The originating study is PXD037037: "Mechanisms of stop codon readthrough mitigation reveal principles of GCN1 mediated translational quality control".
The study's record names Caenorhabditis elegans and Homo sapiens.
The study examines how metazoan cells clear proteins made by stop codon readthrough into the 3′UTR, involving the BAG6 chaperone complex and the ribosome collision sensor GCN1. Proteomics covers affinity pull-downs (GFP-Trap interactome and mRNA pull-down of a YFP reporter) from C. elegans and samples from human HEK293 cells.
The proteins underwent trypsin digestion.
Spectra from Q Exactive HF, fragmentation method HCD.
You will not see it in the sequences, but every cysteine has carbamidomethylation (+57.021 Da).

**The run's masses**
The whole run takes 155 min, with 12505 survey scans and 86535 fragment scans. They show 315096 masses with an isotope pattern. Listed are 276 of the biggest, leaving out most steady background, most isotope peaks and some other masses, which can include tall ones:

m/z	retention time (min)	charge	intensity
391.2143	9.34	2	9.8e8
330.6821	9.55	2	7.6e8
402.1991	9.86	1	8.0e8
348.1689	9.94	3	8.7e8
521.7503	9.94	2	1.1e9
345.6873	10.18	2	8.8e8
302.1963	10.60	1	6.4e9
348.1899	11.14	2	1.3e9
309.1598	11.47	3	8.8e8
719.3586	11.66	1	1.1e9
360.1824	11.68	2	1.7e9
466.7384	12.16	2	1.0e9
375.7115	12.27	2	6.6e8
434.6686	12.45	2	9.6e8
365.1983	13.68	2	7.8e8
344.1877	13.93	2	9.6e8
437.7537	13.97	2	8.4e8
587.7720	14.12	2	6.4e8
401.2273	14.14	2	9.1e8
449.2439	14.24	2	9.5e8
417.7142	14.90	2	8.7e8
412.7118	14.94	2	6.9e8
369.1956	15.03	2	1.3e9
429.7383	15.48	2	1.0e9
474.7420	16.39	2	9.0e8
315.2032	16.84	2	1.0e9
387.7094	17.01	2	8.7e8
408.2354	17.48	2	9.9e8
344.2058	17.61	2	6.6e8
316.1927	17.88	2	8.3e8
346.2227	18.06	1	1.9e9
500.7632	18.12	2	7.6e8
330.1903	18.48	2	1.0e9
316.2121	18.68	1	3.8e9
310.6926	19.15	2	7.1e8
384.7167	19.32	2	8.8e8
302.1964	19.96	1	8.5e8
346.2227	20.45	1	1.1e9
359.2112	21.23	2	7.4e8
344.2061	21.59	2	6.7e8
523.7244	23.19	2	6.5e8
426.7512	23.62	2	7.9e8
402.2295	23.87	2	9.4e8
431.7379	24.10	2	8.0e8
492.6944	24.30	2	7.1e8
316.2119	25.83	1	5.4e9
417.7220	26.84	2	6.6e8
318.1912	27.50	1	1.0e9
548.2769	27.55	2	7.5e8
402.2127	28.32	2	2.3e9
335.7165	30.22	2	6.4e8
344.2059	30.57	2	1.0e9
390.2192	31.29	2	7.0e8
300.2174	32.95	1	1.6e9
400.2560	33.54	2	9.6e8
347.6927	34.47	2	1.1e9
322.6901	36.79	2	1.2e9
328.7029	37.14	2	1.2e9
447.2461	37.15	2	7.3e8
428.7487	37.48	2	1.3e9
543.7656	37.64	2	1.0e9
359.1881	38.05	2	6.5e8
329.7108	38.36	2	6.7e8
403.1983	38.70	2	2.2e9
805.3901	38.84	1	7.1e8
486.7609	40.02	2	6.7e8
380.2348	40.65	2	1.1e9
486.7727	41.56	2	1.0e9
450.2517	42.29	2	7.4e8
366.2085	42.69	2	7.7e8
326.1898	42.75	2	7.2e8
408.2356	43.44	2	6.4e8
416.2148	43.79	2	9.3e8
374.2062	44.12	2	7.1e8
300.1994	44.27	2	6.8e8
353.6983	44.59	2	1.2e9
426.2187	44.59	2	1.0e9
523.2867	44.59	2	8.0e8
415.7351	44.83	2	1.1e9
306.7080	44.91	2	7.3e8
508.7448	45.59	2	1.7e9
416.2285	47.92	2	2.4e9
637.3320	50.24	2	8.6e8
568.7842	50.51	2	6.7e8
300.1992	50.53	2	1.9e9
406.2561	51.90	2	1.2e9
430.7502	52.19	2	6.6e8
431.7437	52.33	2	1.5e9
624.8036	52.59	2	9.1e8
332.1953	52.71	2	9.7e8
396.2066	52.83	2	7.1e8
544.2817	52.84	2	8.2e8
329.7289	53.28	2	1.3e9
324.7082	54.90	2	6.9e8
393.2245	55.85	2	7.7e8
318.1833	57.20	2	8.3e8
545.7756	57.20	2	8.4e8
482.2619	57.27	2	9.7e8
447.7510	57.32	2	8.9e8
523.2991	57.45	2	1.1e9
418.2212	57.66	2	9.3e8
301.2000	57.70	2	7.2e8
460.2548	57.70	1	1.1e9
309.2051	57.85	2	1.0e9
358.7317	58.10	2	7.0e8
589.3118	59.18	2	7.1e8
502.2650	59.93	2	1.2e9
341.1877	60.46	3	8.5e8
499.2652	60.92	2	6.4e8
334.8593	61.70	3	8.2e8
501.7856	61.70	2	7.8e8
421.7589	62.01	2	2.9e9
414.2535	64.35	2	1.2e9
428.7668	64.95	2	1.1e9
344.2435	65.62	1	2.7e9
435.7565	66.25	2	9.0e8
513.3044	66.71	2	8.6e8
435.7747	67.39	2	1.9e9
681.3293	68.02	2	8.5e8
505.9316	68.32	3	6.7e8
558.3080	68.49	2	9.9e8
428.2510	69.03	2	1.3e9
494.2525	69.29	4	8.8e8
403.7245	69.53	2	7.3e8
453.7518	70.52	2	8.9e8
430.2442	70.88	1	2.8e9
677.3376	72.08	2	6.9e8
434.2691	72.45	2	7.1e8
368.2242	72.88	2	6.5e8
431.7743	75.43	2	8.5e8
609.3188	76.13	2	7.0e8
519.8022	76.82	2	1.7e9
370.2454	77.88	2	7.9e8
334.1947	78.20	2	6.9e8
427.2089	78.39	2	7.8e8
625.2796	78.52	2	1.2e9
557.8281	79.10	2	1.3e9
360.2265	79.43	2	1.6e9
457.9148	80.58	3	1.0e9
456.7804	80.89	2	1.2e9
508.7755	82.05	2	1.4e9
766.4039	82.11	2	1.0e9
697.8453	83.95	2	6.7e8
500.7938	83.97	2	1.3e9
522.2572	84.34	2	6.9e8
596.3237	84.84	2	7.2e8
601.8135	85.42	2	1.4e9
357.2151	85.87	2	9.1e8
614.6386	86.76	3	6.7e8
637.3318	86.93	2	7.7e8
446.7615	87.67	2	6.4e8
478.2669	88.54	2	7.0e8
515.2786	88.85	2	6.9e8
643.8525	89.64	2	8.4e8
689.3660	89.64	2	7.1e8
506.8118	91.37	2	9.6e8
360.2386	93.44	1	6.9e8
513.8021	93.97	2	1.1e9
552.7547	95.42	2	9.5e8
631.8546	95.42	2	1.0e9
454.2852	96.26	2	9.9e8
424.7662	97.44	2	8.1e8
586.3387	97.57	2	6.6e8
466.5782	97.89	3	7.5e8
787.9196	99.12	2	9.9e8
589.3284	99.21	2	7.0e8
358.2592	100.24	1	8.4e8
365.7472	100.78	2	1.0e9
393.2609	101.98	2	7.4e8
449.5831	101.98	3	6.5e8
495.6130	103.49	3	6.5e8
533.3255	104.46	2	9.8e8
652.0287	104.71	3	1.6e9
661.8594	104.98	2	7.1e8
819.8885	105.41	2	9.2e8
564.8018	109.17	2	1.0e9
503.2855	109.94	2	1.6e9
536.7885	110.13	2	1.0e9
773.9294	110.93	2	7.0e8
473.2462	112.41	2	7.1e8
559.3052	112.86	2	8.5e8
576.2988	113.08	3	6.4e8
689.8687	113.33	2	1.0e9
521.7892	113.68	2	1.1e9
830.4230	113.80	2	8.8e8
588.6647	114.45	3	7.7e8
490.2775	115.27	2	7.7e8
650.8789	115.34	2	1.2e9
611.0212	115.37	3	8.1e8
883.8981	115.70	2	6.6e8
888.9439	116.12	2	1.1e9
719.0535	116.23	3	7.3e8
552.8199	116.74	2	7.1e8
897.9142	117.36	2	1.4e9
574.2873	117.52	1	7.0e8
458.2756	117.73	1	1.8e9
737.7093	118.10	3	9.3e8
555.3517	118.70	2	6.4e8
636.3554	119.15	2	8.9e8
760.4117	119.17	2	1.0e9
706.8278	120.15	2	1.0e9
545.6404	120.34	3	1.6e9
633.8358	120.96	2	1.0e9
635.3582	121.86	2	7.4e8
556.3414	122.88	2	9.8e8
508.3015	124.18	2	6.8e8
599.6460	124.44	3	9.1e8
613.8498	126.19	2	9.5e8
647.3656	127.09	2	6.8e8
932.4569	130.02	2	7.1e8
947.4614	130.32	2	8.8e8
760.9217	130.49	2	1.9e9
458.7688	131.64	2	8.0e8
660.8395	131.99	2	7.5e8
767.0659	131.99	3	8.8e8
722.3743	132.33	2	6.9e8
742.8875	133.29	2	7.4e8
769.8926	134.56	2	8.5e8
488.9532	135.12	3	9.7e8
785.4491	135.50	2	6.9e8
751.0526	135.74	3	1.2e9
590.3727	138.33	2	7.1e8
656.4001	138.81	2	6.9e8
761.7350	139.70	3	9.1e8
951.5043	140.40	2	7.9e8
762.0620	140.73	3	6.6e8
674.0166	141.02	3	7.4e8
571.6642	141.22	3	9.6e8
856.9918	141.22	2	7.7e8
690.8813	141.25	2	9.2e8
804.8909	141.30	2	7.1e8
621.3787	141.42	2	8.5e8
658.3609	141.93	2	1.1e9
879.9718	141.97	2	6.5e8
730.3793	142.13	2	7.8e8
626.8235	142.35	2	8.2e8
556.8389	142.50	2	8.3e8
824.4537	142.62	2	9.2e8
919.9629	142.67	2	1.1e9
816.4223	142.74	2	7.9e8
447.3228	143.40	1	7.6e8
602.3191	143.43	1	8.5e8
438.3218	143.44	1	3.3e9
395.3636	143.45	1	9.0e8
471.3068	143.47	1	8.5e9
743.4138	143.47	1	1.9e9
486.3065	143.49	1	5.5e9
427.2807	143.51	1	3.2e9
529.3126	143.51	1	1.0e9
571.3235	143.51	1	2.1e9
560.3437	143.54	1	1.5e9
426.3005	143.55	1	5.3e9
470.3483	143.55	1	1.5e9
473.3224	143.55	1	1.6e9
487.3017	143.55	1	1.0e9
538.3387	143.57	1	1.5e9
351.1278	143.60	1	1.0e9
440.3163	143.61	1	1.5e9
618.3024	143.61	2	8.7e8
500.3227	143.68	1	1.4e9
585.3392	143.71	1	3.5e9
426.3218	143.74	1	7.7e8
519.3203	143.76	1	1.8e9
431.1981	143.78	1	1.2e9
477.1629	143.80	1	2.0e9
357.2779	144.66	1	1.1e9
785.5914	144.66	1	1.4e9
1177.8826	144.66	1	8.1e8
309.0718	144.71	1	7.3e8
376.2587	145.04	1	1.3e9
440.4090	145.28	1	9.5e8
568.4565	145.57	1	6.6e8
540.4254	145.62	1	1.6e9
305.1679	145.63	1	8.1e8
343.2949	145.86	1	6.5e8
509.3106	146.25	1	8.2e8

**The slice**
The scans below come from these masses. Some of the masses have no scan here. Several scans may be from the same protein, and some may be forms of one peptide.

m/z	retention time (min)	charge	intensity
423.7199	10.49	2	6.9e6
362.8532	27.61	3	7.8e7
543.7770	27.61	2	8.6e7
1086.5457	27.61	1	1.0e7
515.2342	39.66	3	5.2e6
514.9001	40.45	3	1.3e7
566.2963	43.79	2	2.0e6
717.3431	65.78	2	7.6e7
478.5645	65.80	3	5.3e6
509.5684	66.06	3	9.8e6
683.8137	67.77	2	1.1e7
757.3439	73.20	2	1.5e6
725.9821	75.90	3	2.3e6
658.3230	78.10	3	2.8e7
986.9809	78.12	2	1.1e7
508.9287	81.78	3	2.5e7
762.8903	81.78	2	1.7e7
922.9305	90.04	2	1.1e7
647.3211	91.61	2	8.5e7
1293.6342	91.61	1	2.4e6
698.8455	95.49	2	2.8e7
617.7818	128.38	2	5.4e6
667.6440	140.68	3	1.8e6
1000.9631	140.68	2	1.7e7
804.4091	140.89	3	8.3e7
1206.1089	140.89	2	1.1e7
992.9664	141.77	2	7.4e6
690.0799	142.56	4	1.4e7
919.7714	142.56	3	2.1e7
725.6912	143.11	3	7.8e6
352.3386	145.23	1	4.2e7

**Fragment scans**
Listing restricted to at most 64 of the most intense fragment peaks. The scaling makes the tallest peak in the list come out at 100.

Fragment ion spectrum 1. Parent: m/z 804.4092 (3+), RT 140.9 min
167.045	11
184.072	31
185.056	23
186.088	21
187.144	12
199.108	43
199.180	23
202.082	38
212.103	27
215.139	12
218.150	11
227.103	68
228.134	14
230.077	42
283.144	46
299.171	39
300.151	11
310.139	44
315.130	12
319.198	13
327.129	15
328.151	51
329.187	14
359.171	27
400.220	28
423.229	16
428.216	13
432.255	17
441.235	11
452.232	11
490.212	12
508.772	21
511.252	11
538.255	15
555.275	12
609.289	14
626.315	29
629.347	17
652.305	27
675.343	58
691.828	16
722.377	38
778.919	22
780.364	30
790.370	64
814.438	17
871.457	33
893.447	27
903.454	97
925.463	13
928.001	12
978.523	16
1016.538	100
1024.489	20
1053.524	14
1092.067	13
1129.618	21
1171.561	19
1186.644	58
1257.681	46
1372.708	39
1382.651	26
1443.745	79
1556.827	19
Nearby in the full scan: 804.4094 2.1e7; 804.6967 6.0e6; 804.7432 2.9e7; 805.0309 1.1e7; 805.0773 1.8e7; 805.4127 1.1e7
Best match: NDPETLNAIADAGIILDNEREK
Conf.: firm
Source protein: Aminopeptidase-like protein AC3.5 (AC3.5, Q17405)
Explained peaks: y3 432.255, y5 675.343, y6 790.370, y7 903.454, y7 2+ 452.232, y8 1016.538, y8 2+ 508.772, y9 1129.618, y10 1186.644, y11 1257.681, y11 2+ 629.347, y12 1372.708, y13 1443.745, y13 2+ 722.377, y14 1556.827, y14 2+ 778.919, y15 2+ 814.438, y16 2+ 871.457, y17 2+ 928.001, y18 2+ 978.523, b2 230.077, b3 327.129, a2 202.082, internal-NA 186.088, internal-TL-CO 187.144, internal-PE-CO 199.108, internal-TL 215.139, internal-PE 227.103, internal-LN 228.134, internal-LNA 299.171, internal-PET-H2O 310.139, internal-ADAG 315.130, internal-PET 328.151, internal-TLNA 400.220, internal-PETL 441.235, internal-PETLN 555.275, internal-PETLNA 626.315

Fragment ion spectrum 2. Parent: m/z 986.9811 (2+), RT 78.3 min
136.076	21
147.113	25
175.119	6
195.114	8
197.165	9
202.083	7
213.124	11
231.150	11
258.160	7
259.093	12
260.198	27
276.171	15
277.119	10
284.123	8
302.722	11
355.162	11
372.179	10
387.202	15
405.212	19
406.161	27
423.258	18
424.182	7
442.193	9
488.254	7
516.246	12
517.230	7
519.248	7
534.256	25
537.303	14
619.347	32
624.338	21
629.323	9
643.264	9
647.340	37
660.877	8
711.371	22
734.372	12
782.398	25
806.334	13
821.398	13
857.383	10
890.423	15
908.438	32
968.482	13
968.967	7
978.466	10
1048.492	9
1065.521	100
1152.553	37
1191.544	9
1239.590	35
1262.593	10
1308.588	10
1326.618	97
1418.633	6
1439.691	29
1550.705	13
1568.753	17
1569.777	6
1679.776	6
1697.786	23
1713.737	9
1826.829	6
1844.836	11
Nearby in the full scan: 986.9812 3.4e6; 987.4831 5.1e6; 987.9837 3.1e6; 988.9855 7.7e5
Best match: KFEEISSSPGEASSNYLK
Conf.: firm
Source protein: Aminopeptidase-like protein AC3.5 (AC3.5, Q17405)
Explained peaks: y1 147.113, y2 260.198, y3 423.258, y4 537.303, y5 624.338, y6 711.371, y7 782.398, y9 968.482, y10 1065.521, y11 1152.553, y12 1239.590, y13 1326.618, y14 1439.691, y15 1568.753, y16 1697.786, y17 1844.836, b2 276.171, b3 405.212, b4 534.256, b5 647.340, b6 734.372, b7 821.398, b8 908.438, b11 1191.544, b12 1262.593, b15 1550.705, b16 1713.737, b16 2+ 857.383, b17 1826.829, y10-NH3 1048.492, y13-H2O 1308.588, y16-H2O 1679.776, b2-H2O 258.160, b3-H2O 387.202, b4-H2O 516.246, b4-NH3 517.230, b5-H2O 629.323, b8-H2O 890.423, b14-H2O 1418.633, a5 619.347, prec-NH3 2+ 978.466, internal-SN 202.083, internal-EE 259.093, internal-FE 277.119, internal-PGE 284.123, internal-PGEA 355.162, internal-EEI 372.179, internal-FEE 406.161, internal-PGEAS 442.193, internal-FEEI 519.248, imm Y 136.076

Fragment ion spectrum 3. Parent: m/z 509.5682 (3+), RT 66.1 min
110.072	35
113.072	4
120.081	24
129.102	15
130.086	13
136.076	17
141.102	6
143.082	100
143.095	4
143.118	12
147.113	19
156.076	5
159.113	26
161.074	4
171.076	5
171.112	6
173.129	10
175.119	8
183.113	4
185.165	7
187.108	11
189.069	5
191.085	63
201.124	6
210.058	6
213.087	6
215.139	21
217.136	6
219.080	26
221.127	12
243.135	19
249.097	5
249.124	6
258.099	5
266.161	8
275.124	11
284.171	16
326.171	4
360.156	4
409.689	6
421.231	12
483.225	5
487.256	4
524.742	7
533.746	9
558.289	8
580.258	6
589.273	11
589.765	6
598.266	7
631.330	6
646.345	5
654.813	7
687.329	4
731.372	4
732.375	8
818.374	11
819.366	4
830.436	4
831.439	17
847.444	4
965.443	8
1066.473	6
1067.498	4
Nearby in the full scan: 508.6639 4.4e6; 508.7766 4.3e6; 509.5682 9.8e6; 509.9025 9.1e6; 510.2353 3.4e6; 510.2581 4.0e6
Best match: SMIETFMEHHHK
Conf.: firm
Source protein: Aminopeptidase-like protein AC3.5 (AC3.5, Q17405)
Explained peaks: y1 147.113, y2 284.171, y3 421.231, y4 558.289, y5 687.329, y6 818.374, y6 2+ 409.689, y7 965.443, y7 2+ 483.225, y8 1066.473, y8 2+ 533.746, y9 2+ 598.266, y10 2+ 654.813, b2 219.080, y1-H2O 129.102, y1-NH3 130.086, y2-H2O 266.161, y8-H2O 2+ 524.742, y9-H2O 2+ 589.273, y9-NH3 2+ 589.765, a2 191.085, internal-IE-CO 215.139, internal-TF-CO 221.127, internal-IE 243.135, internal-TF 249.124, internal-HH 275.124, imm H 110.072, imm F 120.081

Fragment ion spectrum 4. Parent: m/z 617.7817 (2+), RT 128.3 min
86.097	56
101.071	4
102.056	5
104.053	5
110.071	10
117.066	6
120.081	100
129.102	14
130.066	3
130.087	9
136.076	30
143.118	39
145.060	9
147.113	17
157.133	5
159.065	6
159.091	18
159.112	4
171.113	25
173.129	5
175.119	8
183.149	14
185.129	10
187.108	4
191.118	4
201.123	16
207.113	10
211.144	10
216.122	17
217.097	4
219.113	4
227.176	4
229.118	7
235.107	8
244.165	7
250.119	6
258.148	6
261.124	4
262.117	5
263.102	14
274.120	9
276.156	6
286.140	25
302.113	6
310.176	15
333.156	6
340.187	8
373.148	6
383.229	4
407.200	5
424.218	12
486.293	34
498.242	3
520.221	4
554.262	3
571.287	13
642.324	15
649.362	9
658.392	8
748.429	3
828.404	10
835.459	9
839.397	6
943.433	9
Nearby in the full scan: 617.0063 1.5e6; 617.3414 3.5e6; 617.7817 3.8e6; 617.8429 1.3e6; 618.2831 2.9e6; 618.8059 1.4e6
Best match: GSFDWAFNYK
Conf.: firm
Source protein: Putative polypeptide N-acetylgalactosaminyltransferase 10 (gly-10, O45947)
Explained peaks: y1 147.113, y2 310.176, y3 424.218, y4 571.287, y5 642.324, y6 828.404, y7 943.433, b2 145.060, y1-H2O 129.102, y1-NH3 130.087, y4-NH3 554.262, b3-H2O 274.120, a2 117.066, internal-AFN 333.156, internal-DWA 373.148, internal-FDWA 520.221, imm F 120.081, imm Y 136.076, imm W 159.091

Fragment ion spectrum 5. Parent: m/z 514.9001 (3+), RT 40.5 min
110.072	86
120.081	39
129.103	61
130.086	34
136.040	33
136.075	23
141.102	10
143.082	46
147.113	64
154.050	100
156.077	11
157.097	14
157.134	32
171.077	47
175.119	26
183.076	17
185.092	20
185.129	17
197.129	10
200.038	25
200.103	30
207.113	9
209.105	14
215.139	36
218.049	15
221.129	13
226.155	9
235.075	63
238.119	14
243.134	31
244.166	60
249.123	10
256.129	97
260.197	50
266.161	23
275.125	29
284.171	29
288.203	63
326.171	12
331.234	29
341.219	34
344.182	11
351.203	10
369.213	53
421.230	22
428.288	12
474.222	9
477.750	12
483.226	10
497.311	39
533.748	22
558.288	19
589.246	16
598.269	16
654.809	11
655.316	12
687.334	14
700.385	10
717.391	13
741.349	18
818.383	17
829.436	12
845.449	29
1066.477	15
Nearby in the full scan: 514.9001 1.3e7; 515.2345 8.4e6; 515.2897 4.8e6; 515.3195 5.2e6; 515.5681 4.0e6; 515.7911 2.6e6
Compared with scan 3, this peptide measures about 16.00 Da heavier. Shared peaks include scan 3's y3, y4, y5, y7 2+, y8, y8 2+, y9 2+ and y10 2+. Moved by the same mass: that scan's b2 to 235.075.
Best match: SM[Oxidation]IETFMEHHHK
Conf.: firm
Source protein: Aminopeptidase-like protein AC3.5 (AC3.5, Q17405)
Explained peaks: y1 147.113, y2 284.171, y3 421.230, y4 558.288, y5 687.334, y7 2+ 483.226, y8 1066.477, y8 2+ 533.748, y9 2+ 598.269, y10 2+ 654.809, b2 235.075, y1-H2O 129.103, y1-NH3 130.086, y2-H2O 266.161, y7-H2O 2+ 474.222, b2-CH4SO 171.077, internal-IET-H2O 326.171, internal-IET 344.182, imm H 110.072, imm F 120.081, y10 2+ iso1 655.316

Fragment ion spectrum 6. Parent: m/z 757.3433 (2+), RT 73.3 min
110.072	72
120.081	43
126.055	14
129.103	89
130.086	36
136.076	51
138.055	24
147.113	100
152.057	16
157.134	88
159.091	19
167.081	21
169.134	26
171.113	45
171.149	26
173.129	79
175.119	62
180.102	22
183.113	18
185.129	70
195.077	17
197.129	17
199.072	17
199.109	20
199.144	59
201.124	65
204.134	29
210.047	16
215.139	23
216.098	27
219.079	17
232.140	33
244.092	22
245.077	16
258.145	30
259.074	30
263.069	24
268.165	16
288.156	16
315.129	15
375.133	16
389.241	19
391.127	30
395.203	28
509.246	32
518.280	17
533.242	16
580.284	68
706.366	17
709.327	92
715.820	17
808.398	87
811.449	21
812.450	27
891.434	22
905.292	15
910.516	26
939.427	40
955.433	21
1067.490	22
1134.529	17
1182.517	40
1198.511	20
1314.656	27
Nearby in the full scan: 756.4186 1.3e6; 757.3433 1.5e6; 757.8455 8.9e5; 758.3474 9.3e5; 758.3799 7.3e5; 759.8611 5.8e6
Best match: ALM[Oxidation]DQMVEANYGR
Conf.: good
Source protein: Major facilitator superfamily (MFS) profile domain-containing protein (CELE_T08B1.1, A0A0K3AVV4)
Explained peaks: y1 175.119, y2 232.140, y3 395.203, y4 509.246, y5 580.284, y6 709.327, y7 808.398, y8 939.427, y9 1067.490, y10 1182.517, b2 185.129, b3-CH4SO 268.165, a2 157.134, internal-EAN 315.129, internal-DQM 375.133, internal-M[Oxidation]DQ 391.127, imm Y 136.076

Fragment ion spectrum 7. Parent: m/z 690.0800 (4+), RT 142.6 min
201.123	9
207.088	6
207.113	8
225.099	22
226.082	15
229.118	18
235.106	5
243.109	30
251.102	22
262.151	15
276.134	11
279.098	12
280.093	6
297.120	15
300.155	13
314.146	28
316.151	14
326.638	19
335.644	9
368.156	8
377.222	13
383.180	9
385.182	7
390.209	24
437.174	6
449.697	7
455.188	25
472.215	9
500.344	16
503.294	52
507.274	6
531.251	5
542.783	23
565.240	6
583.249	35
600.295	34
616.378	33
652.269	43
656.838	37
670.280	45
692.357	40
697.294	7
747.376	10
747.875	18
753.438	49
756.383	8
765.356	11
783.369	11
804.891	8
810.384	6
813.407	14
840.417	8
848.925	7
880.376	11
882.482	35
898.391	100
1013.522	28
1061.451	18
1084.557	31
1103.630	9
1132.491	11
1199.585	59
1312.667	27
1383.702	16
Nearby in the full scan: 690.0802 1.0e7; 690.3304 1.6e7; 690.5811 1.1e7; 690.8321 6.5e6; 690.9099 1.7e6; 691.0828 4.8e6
Best match: HSTEQSLDYANQAIDAMEHILQSR
Conf.: firm
Source protein: Aminopeptidase-like protein AC3.5 (AC3.5, Q17405)
Explained peaks: y2 262.151, y3 390.209, y4 503.294, y5 616.378, y6 753.438, y6 2+ 377.222, y7 882.482, y8 1013.522, y9 1084.557, y9 2+ 542.783, y10 1199.585, y10 2+ 600.295, y11 1312.667, y11 2+ 656.838, y12 1383.702, y12 2+ 692.357, y13 2+ 756.383, y14 2+ 813.407, y15 2+ 848.925, b2 225.099, b4 455.188, b5 583.249, b6 670.280, b6 2+ 335.644, b7 783.369, b8 898.391, b8 2+ 449.697, b9 1061.451, b10 1132.491, y13-H2O 2+ 747.376, y13-NH3 2+ 747.875, y14-NH3 2+ 804.891, y15-NH3 2+ 840.417, b2-H2O 207.088, b4-H2O 437.174, b5-H2O 565.240, b6-H2O 652.269, b6-H2O 2+ 326.638, b7-H2O 765.356, b7-H2O 2+ 383.180, b8-H2O 880.376, internal-SL 201.123, internal-YA-CO 207.113, internal-LD 229.118, internal-YA 235.106, internal-NQ 243.109, internal-DY-CO 251.102, internal-DY 279.098, internal-AID 300.155, internal-ANQ 314.146, internal-SLD 316.151, internal-ANQA 385.182

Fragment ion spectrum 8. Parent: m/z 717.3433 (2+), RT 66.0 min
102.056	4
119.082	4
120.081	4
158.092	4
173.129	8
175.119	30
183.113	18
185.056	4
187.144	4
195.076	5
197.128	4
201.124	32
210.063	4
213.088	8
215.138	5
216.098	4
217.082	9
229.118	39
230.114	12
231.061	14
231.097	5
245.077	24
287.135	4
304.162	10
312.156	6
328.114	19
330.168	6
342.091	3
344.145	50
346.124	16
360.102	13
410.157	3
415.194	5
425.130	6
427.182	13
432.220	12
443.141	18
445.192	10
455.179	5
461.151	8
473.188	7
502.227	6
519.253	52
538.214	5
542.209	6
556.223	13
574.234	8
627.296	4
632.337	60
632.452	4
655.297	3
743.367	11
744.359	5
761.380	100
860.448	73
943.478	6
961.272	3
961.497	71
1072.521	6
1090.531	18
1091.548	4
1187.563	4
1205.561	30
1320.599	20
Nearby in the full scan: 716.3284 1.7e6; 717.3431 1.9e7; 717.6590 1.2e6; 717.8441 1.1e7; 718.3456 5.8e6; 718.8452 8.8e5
Best match: LDDETVELSQER
Conf.: firm
Source protein: Aminopeptidase-like protein AC3.5 (AC3.5, Q17405)
Explained peaks: y1 175.119, y2 304.162, y3 432.220, y4 519.253, y5 632.337, y6 761.380, y7 860.448, y8 961.497, y9 1090.531, y10 1205.561, y11 1320.599, b2 229.118, b3 344.145, b4 473.188, b5 574.234, y1-NH3 158.092, y2-NH3 287.135, y3-NH3 415.194, y4-NH3 502.227, y6-H2O 743.367, y6-NH3 744.359, y8-H2O 943.478, y9-H2O 1072.521, y10-H2O 1187.563, b4-H2O 455.179, b5-H2O 556.223, b6-H2O 655.297, a2 201.124, a4 445.192, internal-ET-H2O 213.088, internal-SQ 216.098, internal-DE-CO 217.082, internal-DD 231.061, internal-ET 231.097, internal-DE 245.077, internal-ETV-H2O 312.156, internal-DET-H2O 328.114, internal-ETV 330.168, internal-DDE-H2O 342.091, internal-DET 346.124, internal-DDE 360.102, internal-DDET 461.151, imm E 102.056

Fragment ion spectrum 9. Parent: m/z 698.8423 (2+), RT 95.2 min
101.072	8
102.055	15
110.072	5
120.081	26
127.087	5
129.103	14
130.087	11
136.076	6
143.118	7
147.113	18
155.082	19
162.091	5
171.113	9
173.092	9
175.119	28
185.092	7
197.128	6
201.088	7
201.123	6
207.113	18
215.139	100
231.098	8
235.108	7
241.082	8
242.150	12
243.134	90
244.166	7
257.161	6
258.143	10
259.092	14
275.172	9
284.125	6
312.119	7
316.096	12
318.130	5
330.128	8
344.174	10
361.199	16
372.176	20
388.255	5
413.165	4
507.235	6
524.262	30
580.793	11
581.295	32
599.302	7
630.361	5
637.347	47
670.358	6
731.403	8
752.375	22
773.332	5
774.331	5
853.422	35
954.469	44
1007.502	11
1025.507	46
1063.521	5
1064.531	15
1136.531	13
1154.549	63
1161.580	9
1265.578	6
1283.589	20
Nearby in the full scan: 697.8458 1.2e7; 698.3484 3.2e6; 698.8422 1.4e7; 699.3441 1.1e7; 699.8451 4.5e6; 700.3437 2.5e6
Best match: IEEATTDIYWR
Conf.: firm
Source protein: Aminopeptidase-like protein AC3.5 (AC3.5, Q17405)
Explained peaks: y1 175.119, y2 361.199, y3 524.262, y4 637.347, y5 752.375, y6 853.422, y7 954.469, y8 1025.507, y9 1154.549, y10 1283.589, b2 243.134, b3 372.176, y2-NH3 344.174, y3-NH3 507.235, y8-H2O 1007.502, y9-H2O 1136.531, y10-H2O 1265.578, a2 215.139, internal-AT-H2O 155.082, internal-AT 173.092, internal-EA 201.088, internal-EE-CO 231.098, internal-EE-H2O 241.082, internal-EE 259.092, internal-EEA-H2O 312.119, internal-TTD 318.130, internal-EEA 330.128, imm E 102.055, imm Y 136.076

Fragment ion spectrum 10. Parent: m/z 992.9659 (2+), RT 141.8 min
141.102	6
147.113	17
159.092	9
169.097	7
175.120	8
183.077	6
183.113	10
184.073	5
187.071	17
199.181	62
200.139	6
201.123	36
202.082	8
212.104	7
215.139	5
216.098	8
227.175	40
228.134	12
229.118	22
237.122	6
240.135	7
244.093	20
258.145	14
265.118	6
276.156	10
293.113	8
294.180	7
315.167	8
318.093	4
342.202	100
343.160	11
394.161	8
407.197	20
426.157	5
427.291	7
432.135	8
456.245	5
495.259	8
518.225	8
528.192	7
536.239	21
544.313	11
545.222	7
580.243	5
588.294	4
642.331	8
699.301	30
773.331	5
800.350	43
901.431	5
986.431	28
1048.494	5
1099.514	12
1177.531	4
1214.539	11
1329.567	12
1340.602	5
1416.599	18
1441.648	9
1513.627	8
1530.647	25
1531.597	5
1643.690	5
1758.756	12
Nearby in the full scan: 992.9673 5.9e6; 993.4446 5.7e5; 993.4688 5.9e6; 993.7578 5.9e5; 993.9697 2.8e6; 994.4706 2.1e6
Best match: ILDINSDDLWTYEMEK
Conf.: firm
Source protein: Aminopeptidase-like protein AC3.5 (AC3.5, Q17405)
Explained peaks: y1 147.113, y2 276.156, y3 407.197, y4 536.239, y5 699.301, y6 800.350, y7 986.431, y8 1099.514, y9 1214.539, y10 1329.567, y11 1416.599, y12 1530.647, y14 1758.756, b2 227.175, b3 342.202, y2-H2O 258.145, y4-H2O 518.225, y12-NH3 1513.627, a2 199.181, internal-NS-H2O 184.073, internal-IN-CO 200.139, internal-LD-CO 201.123, internal-NS 202.082, internal-IN 228.134, internal-LD 229.118, internal-TY-CO 237.122, internal-TY 265.118, internal-YE 293.113, internal-INS 315.167, internal-SDD 318.093, internal-DIN 343.160, internal-TYE 394.161, internal-NSDD 432.135, internal-LDIN 456.245, internal-WTYE 580.243, imm W 159.092

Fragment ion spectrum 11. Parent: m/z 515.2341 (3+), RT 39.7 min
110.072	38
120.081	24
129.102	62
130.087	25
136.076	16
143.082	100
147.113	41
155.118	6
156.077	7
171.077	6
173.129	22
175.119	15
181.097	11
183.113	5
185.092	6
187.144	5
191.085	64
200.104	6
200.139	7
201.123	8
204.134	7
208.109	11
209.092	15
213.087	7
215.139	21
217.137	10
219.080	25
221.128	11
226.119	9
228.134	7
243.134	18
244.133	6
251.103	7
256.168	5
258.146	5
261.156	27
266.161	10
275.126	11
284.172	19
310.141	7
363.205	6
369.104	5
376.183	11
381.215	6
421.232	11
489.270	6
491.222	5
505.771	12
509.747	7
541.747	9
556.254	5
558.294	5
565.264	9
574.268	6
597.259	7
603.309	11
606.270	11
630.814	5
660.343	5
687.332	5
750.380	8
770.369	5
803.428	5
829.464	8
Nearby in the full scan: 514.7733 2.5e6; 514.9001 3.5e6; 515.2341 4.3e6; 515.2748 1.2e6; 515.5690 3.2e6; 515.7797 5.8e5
Best match: SMIETFM[Oxidation]EHHHK selected as M+1
Conf.: firm
Source protein: Aminopeptidase-like protein AC3.5 (AC3.5, Q17405)
Explained peaks: y1 147.113, y2 284.172, y3 421.232, y4 558.294, y5 687.332, y7 2+ 491.222, y8 2+ 541.747, y9 2+ 606.270, b2 219.080, y1-H2O 129.102, y1-NH3 130.087, y2-H2O 266.161, y6-CH4SO 770.369, y8-CH4SO 2+ 509.747, y9-CH4SO 2+ 574.268, y9-H2O 2+ 597.259, a2 191.085, imm H 110.072, imm F 120.081

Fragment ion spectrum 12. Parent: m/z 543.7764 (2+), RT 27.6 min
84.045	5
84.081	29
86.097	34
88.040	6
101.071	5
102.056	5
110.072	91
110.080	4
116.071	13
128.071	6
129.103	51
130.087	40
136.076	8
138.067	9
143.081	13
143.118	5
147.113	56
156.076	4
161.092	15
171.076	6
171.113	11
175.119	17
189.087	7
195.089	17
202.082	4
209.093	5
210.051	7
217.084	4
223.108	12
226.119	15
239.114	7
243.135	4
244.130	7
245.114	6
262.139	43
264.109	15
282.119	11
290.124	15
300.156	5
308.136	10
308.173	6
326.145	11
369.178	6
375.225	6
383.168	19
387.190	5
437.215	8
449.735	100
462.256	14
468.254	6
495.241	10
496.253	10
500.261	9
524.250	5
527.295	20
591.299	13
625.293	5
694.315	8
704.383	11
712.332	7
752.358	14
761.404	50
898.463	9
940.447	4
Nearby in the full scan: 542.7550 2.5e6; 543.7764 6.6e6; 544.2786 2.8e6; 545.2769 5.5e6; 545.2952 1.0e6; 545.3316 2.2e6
Best match: STHGIESLDK
Conf.: firm
Source protein: Aminopeptidase-like protein AC3.5 (AC3.5, Q17405)
Explained peaks: y1 147.113, y2 262.139, y3 375.225, y4 462.256, y5 591.299, y6 704.383, y7 761.404, y8 898.463, y8 2+ 449.735, y9 2+ 500.261, b2 189.087, b3 326.145, b4 383.168, b5 496.253, b6 625.293, b7 712.332, b9 940.447, y1-H2O 129.103, y1-NH3 130.087, y2-H2O 244.130, y2-NH3 245.114, b2-H2O 171.076, b3-H2O 308.136, b7-H2O 694.315, a2 161.092, a5 468.254, internal-GI-CO 143.118, internal-GI 171.113, internal-HG 195.089, internal-ES 217.084, internal-TH 239.114, internal-IE 243.135, internal-GIE 300.156, internal-HGI 308.173, internal-GIES 387.190, internal-HGIE 437.215, imm E-H2O 84.045, imm K-NH3 84.081, imm L/I 86.097, imm D 88.040, imm E 102.056, imm H 110.072

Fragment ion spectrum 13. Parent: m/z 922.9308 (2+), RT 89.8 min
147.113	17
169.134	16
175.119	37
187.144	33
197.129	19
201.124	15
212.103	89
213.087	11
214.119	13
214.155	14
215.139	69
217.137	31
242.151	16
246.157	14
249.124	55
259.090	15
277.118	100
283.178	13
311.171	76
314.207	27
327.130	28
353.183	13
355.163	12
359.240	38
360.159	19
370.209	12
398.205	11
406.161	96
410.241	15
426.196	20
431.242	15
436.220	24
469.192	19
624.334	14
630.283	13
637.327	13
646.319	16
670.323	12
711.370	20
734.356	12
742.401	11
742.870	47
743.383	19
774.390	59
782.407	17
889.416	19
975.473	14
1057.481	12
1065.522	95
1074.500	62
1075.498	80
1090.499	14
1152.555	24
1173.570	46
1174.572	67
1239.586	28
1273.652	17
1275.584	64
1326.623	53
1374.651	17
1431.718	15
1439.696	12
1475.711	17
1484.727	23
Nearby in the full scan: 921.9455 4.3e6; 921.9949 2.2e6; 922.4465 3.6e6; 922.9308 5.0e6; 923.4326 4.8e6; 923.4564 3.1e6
Against scan 2, the neutral mass is about 128.10 Da lighter. Shared peaks include scan 2's y5, y6, y7, y10, y11, y12, y13 and y14. Shifted by that mass: scan 2's b3 to 277.118 (b2 here), b4 to 406.161 (b3 here).
Best match: FEEISSSPGEASSNYLK
Conf.: firm
Source protein: Aminopeptidase-like protein AC3.5 (AC3.5, Q17405)
Explained peaks: y1 147.113, y5 624.334, y6 711.370, y7 782.407, y10 1065.522, y11 1152.555, y12 1239.586, y13 1326.623, y14 1439.696, b2 277.118, b3 406.161, a2 249.124, internal-PGEA 355.163

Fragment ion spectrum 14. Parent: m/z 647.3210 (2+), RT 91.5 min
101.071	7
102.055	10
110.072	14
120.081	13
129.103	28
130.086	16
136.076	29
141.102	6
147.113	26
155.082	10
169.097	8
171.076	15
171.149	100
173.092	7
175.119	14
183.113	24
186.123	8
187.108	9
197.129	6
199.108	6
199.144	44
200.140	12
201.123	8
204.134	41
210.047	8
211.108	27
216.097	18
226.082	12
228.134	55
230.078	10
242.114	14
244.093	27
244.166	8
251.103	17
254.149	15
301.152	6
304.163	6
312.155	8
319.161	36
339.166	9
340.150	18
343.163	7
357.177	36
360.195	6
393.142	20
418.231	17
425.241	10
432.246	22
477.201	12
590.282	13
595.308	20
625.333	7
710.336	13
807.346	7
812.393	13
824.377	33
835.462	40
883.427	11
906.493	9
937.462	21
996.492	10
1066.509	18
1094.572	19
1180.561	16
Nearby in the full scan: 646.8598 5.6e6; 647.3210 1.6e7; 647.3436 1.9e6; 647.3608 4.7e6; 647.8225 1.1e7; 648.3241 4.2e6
Best match: INELNDYLDGK
Conf.: firm
Source protein: Aminopeptidase-like protein AC3.5 (AC3.5, Q17405)
Explained peaks: y1 147.113, y2 204.134, y3 319.161, y4 432.246, y5 595.308, y6 710.336, y7 824.377, y8 937.462, y9 1066.509, b2 228.134, b3 357.177, y1-H2O 129.103, y1-NH3 130.086, y2-H2O 186.123, y2-NH3 187.108, y3-H2O 301.152, y7-NH3 807.346, b2-NH3 211.108, b3-H2O 339.166, b3-NH3 340.150, a2 200.140, internal-NE-CO 216.097, internal-NE-H2O 226.082, internal-ND 230.078, internal-NE 244.093, internal-LND 343.163, internal-NDY 393.142, imm E 102.055, imm Y 136.076

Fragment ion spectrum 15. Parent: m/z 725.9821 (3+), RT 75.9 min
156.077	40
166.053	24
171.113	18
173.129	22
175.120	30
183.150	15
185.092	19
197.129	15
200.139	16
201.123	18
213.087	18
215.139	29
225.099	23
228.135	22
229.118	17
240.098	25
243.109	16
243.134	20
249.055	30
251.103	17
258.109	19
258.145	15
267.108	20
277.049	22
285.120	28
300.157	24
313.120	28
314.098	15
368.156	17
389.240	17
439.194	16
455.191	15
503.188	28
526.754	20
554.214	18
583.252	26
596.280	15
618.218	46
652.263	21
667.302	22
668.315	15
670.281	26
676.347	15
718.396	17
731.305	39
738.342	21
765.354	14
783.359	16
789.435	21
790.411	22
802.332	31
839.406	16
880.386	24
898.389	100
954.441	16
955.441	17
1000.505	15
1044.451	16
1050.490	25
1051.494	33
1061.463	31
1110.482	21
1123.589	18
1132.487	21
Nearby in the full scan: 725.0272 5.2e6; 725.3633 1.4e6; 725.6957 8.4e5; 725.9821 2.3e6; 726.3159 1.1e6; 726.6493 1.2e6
Against scan 7, the neutral mass is about 581.37 Da lighter. Shared peaks include that scan's b2, b4, b5, b6, b7, b8, b9 and b10. Shifted by that mass: scan 7's y9 to 503.188 (y4 here), y10 to 618.218 (y5 here), y11 to 731.305 (y6 here), y12 to 802.332 (y7 here).
Best match: HSTEQSLDYANQAIDAM[Oxidation]EH
Conf.: firm
Source protein: Aminopeptidase-like protein AC3.5 (AC3.5, Q17405)
Explained peaks: y1 156.077, y2 285.120, y4 503.188, y5 618.218, y6 731.305, y7 802.332, y9 1044.451, b2 225.099, b4 455.191, b5 583.252, b6 670.281, b7 783.359, b8 898.389, b9 1061.463, b10 1132.487, y2-H2O 267.108, y3-CH4SO 368.156, y4-CH4SO 439.194, y6-CH4SO 667.302, y7-CH4SO 738.342, b6-H2O 652.263, b7-H2O 765.354, b8-H2O 880.386, internal-AID 300.157

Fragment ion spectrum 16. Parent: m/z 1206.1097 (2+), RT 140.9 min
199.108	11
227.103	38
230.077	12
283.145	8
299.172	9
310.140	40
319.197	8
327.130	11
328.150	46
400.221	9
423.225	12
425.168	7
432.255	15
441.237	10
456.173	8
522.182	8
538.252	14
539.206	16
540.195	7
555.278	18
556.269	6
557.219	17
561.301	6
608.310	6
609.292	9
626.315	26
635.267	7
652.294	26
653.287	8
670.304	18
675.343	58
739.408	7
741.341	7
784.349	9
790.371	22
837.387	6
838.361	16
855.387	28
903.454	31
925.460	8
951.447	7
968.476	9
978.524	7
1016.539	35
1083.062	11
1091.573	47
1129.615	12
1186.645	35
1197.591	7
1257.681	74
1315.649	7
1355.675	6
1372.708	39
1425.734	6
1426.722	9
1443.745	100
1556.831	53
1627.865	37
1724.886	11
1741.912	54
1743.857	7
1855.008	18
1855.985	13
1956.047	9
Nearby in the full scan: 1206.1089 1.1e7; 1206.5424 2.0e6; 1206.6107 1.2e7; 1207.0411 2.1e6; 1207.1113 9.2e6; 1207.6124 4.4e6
Same neutral mass as scan 1, at another charge and at about the same time. The peaks in common include scan 1's y8, y9, y10, y11, y12, y13, y14 and y18 2+.
Best match: NDPETLNAIADAGIILDNEREK
Conf.: firm
Source protein: Aminopeptidase-like protein AC3.5 (AC3.5, Q17405)
Explained peaks: y3 432.255, y4 561.301, y5 675.343, y6 790.371, y7 903.454, y8 1016.539, y9 1129.615, y10 1186.645, y11 1257.681, y12 1372.708, y13 1443.745, y14 1556.831, y15 1627.865, y16 1741.912, y17 1855.008, y18 1956.047, y18 2+ 978.524, y20 2+ 1091.573, b2 230.077, b3 327.130, b4 456.173, b5 557.219, b6 670.304, b7 784.349, b8 855.387, b9 968.476, y12-NH3 1355.675, y13-H2O 1425.734, y13-NH3 1426.722, y16-NH3 1724.886, y20-NH3 2+ 1083.062, b5-H2O 539.206, b5-NH3 540.195, b6-H2O 652.294, b8-NH3 838.361, b9-NH3 951.447, prec-NH3 2+ 1197.591, internal-PE-CO 199.108, internal-PE 227.103, internal-LNA 299.172, internal-PET-H2O 310.140, internal-PET 328.150, internal-TLNA 400.221, internal-PETL 441.237, internal-PETLN 555.278, internal-PETLNA 626.315

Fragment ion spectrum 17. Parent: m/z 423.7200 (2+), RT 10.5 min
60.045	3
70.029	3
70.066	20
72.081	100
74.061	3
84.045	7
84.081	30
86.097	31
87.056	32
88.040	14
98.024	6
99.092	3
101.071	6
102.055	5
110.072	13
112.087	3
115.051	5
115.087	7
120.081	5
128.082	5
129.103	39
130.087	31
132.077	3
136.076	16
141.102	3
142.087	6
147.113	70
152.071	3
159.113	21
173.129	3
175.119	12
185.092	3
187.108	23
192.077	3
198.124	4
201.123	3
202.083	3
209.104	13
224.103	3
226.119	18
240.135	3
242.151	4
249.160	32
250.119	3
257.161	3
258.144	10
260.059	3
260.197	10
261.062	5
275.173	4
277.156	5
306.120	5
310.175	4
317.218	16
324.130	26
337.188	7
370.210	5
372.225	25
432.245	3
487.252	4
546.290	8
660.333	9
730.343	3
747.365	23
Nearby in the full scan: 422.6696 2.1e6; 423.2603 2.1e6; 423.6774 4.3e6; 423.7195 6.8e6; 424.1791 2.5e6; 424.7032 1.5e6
Best match: VSNNN[Deamidated]GLK
Conf.: firm
Source protein: Aminopeptidase-like protein AC3.5 (AC3.5, Q17405)
Explained peaks: y1 147.113, y2 260.197, y3 317.218, y4 432.245, y5 546.290, y6 660.333, y7 747.365, b2 187.108, y1-H2O 129.103, y1-NH3 130.087, y7-NH3 730.343, a2 159.113, internal-SN 202.083, imm S 60.045, imm V 72.081, imm K-NH3 84.081, imm L/I 86.097, imm N 87.056

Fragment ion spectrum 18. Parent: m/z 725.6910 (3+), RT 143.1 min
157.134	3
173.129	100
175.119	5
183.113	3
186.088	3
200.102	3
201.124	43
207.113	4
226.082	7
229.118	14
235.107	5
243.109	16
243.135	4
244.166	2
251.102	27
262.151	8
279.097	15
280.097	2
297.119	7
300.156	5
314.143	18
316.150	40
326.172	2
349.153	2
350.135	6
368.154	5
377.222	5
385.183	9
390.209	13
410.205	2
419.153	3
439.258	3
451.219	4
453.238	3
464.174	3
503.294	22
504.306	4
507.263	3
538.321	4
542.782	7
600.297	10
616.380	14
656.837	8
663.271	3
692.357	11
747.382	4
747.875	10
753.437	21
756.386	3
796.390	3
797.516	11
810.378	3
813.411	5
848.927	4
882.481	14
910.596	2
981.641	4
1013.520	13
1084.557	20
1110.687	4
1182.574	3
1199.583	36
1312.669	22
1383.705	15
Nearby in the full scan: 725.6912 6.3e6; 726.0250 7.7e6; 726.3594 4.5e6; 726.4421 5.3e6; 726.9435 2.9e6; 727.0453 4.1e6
Compared with scan 7, this peptide measures about 582.24 Da lighter. Recurring here: scan 7's y10 2+, y11, y11 2+, y12, y12 2+, y13 2+, y14 2+ and y15 2+. Moved by the same mass: that scan's b7 to 201.124 (b2 here), b8 to 316.150 (b3 here).
Best match: SLDYANQAIDAMEHILQSR
Conf.: firm
Source protein: Aminopeptidase-like protein AC3.5 (AC3.5, Q17405)
Explained peaks: y1 175.119, y2 262.151, y3 390.209, y4 503.294, y5 616.380, y6 753.437, y6 2+ 377.222, y7 882.481, y8 1013.520, y8 2+ 507.263, y9 1084.557, y9 2+ 542.782, y10 1199.583, y10 2+ 600.297, y11 1312.669, y11 2+ 656.837, y12 1383.705, y12 2+ 692.357, y13 2+ 756.386, y14 2+ 813.411, y15 2+ 848.927, b2 201.124, b3 316.150, y13-H2O 2+ 747.382, y13-NH3 2+ 747.875, b2-H2O 183.113, a2 173.129, internal-AN 186.088, internal-QA 200.102, internal-YA-CO 207.113, internal-LD 229.118, internal-YA 235.107, internal-NQ 243.109, internal-DY-CO 251.102, internal-DY 279.097, internal-AID 300.156, internal-YAN 349.153, internal-DYA 350.135, internal-ANQA 385.183

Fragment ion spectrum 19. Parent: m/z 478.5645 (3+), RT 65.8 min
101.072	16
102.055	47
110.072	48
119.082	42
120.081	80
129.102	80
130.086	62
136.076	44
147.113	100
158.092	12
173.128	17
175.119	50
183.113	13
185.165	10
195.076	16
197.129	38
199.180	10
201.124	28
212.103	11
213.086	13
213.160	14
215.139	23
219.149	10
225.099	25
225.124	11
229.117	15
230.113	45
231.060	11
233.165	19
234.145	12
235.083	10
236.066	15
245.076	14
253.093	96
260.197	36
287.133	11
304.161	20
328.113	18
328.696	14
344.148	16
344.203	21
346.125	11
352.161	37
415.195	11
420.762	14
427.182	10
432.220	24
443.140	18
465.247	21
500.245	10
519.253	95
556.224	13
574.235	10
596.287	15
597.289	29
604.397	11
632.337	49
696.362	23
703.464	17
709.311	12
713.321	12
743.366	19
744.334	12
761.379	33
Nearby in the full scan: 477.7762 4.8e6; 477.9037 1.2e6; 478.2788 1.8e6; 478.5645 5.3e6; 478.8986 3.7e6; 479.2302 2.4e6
The same neutral mass as scan 8, in a different charge state and at about the same time. Shared peaks include that scan's b3, b5, y1, y2, y3, y4, y5 and y6.
Best match: LDDETVELSQER
Conf.: firm
Source protein: Aminopeptidase-like protein AC3.5 (AC3.5, Q17405)
Explained peaks: y1 175.119, y2 304.161, y3 432.220, y4 519.253, y5 632.337, y6 761.379, b2 229.117, b3 344.148, b5 574.235, y1-NH3 158.092, y2-NH3 287.133, y3-NH3 415.195, y6-H2O 743.366, b5-H2O 556.224, a2 201.124, internal-DET-H2O 328.113, internal-DET 346.125, imm Q 101.072, imm E 102.055

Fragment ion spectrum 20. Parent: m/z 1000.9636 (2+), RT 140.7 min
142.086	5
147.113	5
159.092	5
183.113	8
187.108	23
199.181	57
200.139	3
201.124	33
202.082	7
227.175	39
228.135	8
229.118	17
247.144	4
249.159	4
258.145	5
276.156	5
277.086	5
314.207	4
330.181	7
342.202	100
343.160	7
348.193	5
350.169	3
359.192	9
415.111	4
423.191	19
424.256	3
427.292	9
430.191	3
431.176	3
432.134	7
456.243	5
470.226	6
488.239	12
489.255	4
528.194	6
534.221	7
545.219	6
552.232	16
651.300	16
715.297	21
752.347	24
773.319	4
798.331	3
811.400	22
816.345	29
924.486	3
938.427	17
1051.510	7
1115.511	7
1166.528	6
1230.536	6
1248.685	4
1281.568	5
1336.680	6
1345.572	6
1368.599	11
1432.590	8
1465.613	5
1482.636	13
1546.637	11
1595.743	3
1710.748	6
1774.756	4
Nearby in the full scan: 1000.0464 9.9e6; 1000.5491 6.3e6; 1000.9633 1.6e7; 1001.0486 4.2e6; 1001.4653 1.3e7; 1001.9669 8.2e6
Relative to scan 10, this peptide measures about 16.00 Da heavier. The peaks in common include that scan's b2, b3, y1 and y2. Shifted by that mass: scan 10's y3 to 423.191, y4 to 552.232, y5 to 715.297, y6 to 816.345, y8 to 1115.511.
Best match: ILDINSDDLWTYEM[Oxidation]EK
Conf.: firm
Source protein: Aminopeptidase-like protein AC3.5 (AC3.5, Q17405)
Explained peaks: y1 147.113, y2 276.156, y3 423.191, y4 552.232, y5 715.297, y6 816.345, y8 1115.511, y9 1230.536, y10 1345.572, y11 1432.590, y12 1546.637, y14 1774.756, b2 227.175, b3 342.202, y2-H2O 258.145, y3-CH4SO 359.192, y4-CH4SO 488.239, y4-H2O 534.221, y5-CH4SO 651.300, y6-CH4SO 752.347, y6-H2O 798.331, y7-CH4SO 938.427, y8-CH4SO 1051.510, y10-CH4SO 1281.568, y11-CH4SO 1368.599, y12-CH4SO 1482.636, y14-CH4SO 1710.748, a2 199.181, a3 314.207, internal-IN-CO 200.139, internal-LD-CO 201.124, internal-NS 202.082, internal-IN 228.135, internal-LD 229.118, internal-EM[Oxidation] 277.086, internal-DIN 343.160, internal-DINS 430.191, internal-SDDL 431.176, internal-NSDD 432.134, internal-LDIN 456.243, imm W 159.092

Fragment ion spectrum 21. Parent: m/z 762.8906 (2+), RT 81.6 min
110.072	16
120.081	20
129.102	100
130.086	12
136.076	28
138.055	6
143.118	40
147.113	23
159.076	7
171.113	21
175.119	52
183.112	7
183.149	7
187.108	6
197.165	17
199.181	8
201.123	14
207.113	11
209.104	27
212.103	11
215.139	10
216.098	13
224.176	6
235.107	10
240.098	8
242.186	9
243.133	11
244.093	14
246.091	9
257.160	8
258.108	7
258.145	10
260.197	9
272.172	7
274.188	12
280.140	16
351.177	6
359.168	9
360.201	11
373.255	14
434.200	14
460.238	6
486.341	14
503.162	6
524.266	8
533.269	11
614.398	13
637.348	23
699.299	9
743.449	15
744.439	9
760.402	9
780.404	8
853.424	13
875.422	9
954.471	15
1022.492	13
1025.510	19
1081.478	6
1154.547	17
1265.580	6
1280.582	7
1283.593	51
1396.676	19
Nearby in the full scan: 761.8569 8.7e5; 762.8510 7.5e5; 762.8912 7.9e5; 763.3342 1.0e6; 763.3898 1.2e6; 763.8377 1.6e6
Compared with scan 9, this peptide measures about 128.10 Da heavier. Recurring here: scan 9's y1, y3, y4, y6, y7, y8, y9 and y10.
Best match: KIEEATTDIYWR
Conf.: firm
Source protein: Aminopeptidase-like protein AC3.5 (AC3.5, Q17405)
Explained peaks: y1 175.119, y3 524.266, y4 637.348, y6 853.424, y7 954.471, y8 1025.510, y9 1154.547, y10 1283.593, y11 1396.676, b2 242.186, y10-H2O 1265.580, b2-H2O 224.176, imm Y 136.076

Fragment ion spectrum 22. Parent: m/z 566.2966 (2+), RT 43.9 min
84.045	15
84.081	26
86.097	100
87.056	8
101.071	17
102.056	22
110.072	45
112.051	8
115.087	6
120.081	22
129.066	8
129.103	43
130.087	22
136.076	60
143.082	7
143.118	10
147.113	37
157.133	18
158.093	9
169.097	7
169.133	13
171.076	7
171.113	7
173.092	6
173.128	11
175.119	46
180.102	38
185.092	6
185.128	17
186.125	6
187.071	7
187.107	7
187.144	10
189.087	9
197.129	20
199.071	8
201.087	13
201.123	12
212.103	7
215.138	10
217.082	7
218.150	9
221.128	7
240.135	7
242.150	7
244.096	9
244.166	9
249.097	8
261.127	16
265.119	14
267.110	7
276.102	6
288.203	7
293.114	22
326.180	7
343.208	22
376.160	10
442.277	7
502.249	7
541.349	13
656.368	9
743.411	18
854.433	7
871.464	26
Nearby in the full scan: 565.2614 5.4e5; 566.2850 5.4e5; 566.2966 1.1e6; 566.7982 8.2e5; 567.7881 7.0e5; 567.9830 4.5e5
Best match: IM[Oxidation]QSDVVPAR
Conf.: firm
Source protein: glutathione transferase (gst-26, Q9NAB4)
Explained peaks: y1 175.119, y3 343.208, y4 442.277, y5 541.349, y6 656.368, y7 743.411, y8 871.464, b2 261.127, y1-NH3 158.093, y3-NH3 326.180, y8-NH3 854.433, b2-CH4SO 197.129, imm Q-NH3 84.045, imm L/I 86.097, imm Q 101.071

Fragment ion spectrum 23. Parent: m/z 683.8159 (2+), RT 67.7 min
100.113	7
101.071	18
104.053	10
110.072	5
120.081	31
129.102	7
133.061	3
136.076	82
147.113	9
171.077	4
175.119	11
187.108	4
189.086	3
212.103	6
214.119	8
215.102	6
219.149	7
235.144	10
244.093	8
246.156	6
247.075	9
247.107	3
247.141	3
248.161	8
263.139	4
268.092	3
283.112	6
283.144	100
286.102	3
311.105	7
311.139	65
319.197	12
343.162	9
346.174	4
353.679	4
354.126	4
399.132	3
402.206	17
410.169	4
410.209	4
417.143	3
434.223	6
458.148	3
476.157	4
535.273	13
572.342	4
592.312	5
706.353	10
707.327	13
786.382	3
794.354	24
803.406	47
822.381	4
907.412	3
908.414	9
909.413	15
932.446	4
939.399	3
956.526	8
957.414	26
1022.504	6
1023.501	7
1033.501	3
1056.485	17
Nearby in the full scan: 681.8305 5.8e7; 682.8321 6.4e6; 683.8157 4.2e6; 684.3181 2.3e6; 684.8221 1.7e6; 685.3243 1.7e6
Best match: YFVYSGDTDATK
Conf.: firm
Source protein: GDP-Man:Man(3)GlcNAc(2)-PP-Dol alpha-1,2-mannosyltransferase (algn-11, P53993)
Explained peaks: y1 147.113, y2 248.161, y3 319.197, y4 434.223, y5 535.273, y7 707.327, y8 794.354, y9 957.414, y10 1056.485, b2 311.139, b3 410.209, y1-H2O 129.102, y9-H2O 939.399, a2 283.144, internal-VY-CO 235.144, internal-VY 263.139, imm F 120.081, imm Y 136.076
Probable co-eluting peptide: MDSTEPPFSEAR, 2+, precursor 683.80. Ions: y1 175.119, y2 246.156, b2 247.075, y6 706.353, y7 803.406, y8 932.446, y9 1033.501

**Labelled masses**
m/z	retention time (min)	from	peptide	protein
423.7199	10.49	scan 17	VSNNN[Deamidated]GLK	AC3.5
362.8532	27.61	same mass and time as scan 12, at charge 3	STHGIESLDK	AC3.5
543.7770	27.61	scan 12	STHGIESLDK	AC3.5
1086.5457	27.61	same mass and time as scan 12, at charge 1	STHGIESLDK	AC3.5
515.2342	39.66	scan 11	SMIETFM[Oxidation]EHHHK selected as M+1	AC3.5
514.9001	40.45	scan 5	SM[Oxidation]IETFMEHHHK	AC3.5
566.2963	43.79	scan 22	IM[Oxidation]QSDVVPAR	gst-26
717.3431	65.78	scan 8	LDDETVELSQER	AC3.5
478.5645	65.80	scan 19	LDDETVELSQER	AC3.5
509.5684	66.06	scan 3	SMIETFMEHHHK	AC3.5
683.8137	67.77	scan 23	YFVYSGDTDATK	algn-11
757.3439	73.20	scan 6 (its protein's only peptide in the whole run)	ALM[Oxidation]DQMVEANYGR	Major facilitator superfamily (MFS) profile domain-containing protein (A0A0K3AVV4) (rests on one peptide)
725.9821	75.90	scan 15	HSTEQSLDYANQAIDAM[Oxidation]EH	AC3.5
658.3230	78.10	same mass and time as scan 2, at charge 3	KFEEISSSPGEASSNYLK	AC3.5
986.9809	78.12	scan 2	KFEEISSSPGEASSNYLK	AC3.5
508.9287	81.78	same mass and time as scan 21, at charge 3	KIEEATTDIYWR	AC3.5
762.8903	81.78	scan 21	KIEEATTDIYWR	AC3.5
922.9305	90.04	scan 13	FEEISSSPGEASSNYLK	AC3.5
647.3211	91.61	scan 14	INELNDYLDGK	AC3.5
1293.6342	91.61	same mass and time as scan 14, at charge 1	INELNDYLDGK	AC3.5
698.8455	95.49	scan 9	IEEATTDIYWR	AC3.5
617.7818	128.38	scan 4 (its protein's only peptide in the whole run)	GSFDWAFNYK	gly-10 (rests on one peptide)
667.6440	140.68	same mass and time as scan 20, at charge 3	ILDINSDDLWTYEM[Oxidation]EK	AC3.5
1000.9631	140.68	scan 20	ILDINSDDLWTYEM[Oxidation]EK	AC3.5
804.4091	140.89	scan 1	NDPETLNAIADAGIILDNEREK	AC3.5
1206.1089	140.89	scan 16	NDPETLNAIADAGIILDNEREK	AC3.5
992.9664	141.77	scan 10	ILDINSDDLWTYEMEK	AC3.5
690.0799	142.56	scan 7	HSTEQSLDYANQAIDAMEHILQSR	AC3.5
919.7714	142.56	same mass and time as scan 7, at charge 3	HSTEQSLDYANQAIDAMEHILQSR	AC3.5
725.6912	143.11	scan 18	SLDYANQAIDAMEHILQSR	AC3.5
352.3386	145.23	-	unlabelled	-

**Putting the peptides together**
- Scans 1, 2, 3, 5, 7, 8, 9, 10, 11, 12, 13, 14, 15, 16, 17, 18, 19, 20 and 21: 14 peptides of Aminopeptidase-like protein AC3.5 (AC3.5, Q17405). These scans cover residues 305-312, 419-442, 532-547, 663-674, 837-854, 1004-1059 and 1063-1073 of its 1090 residues.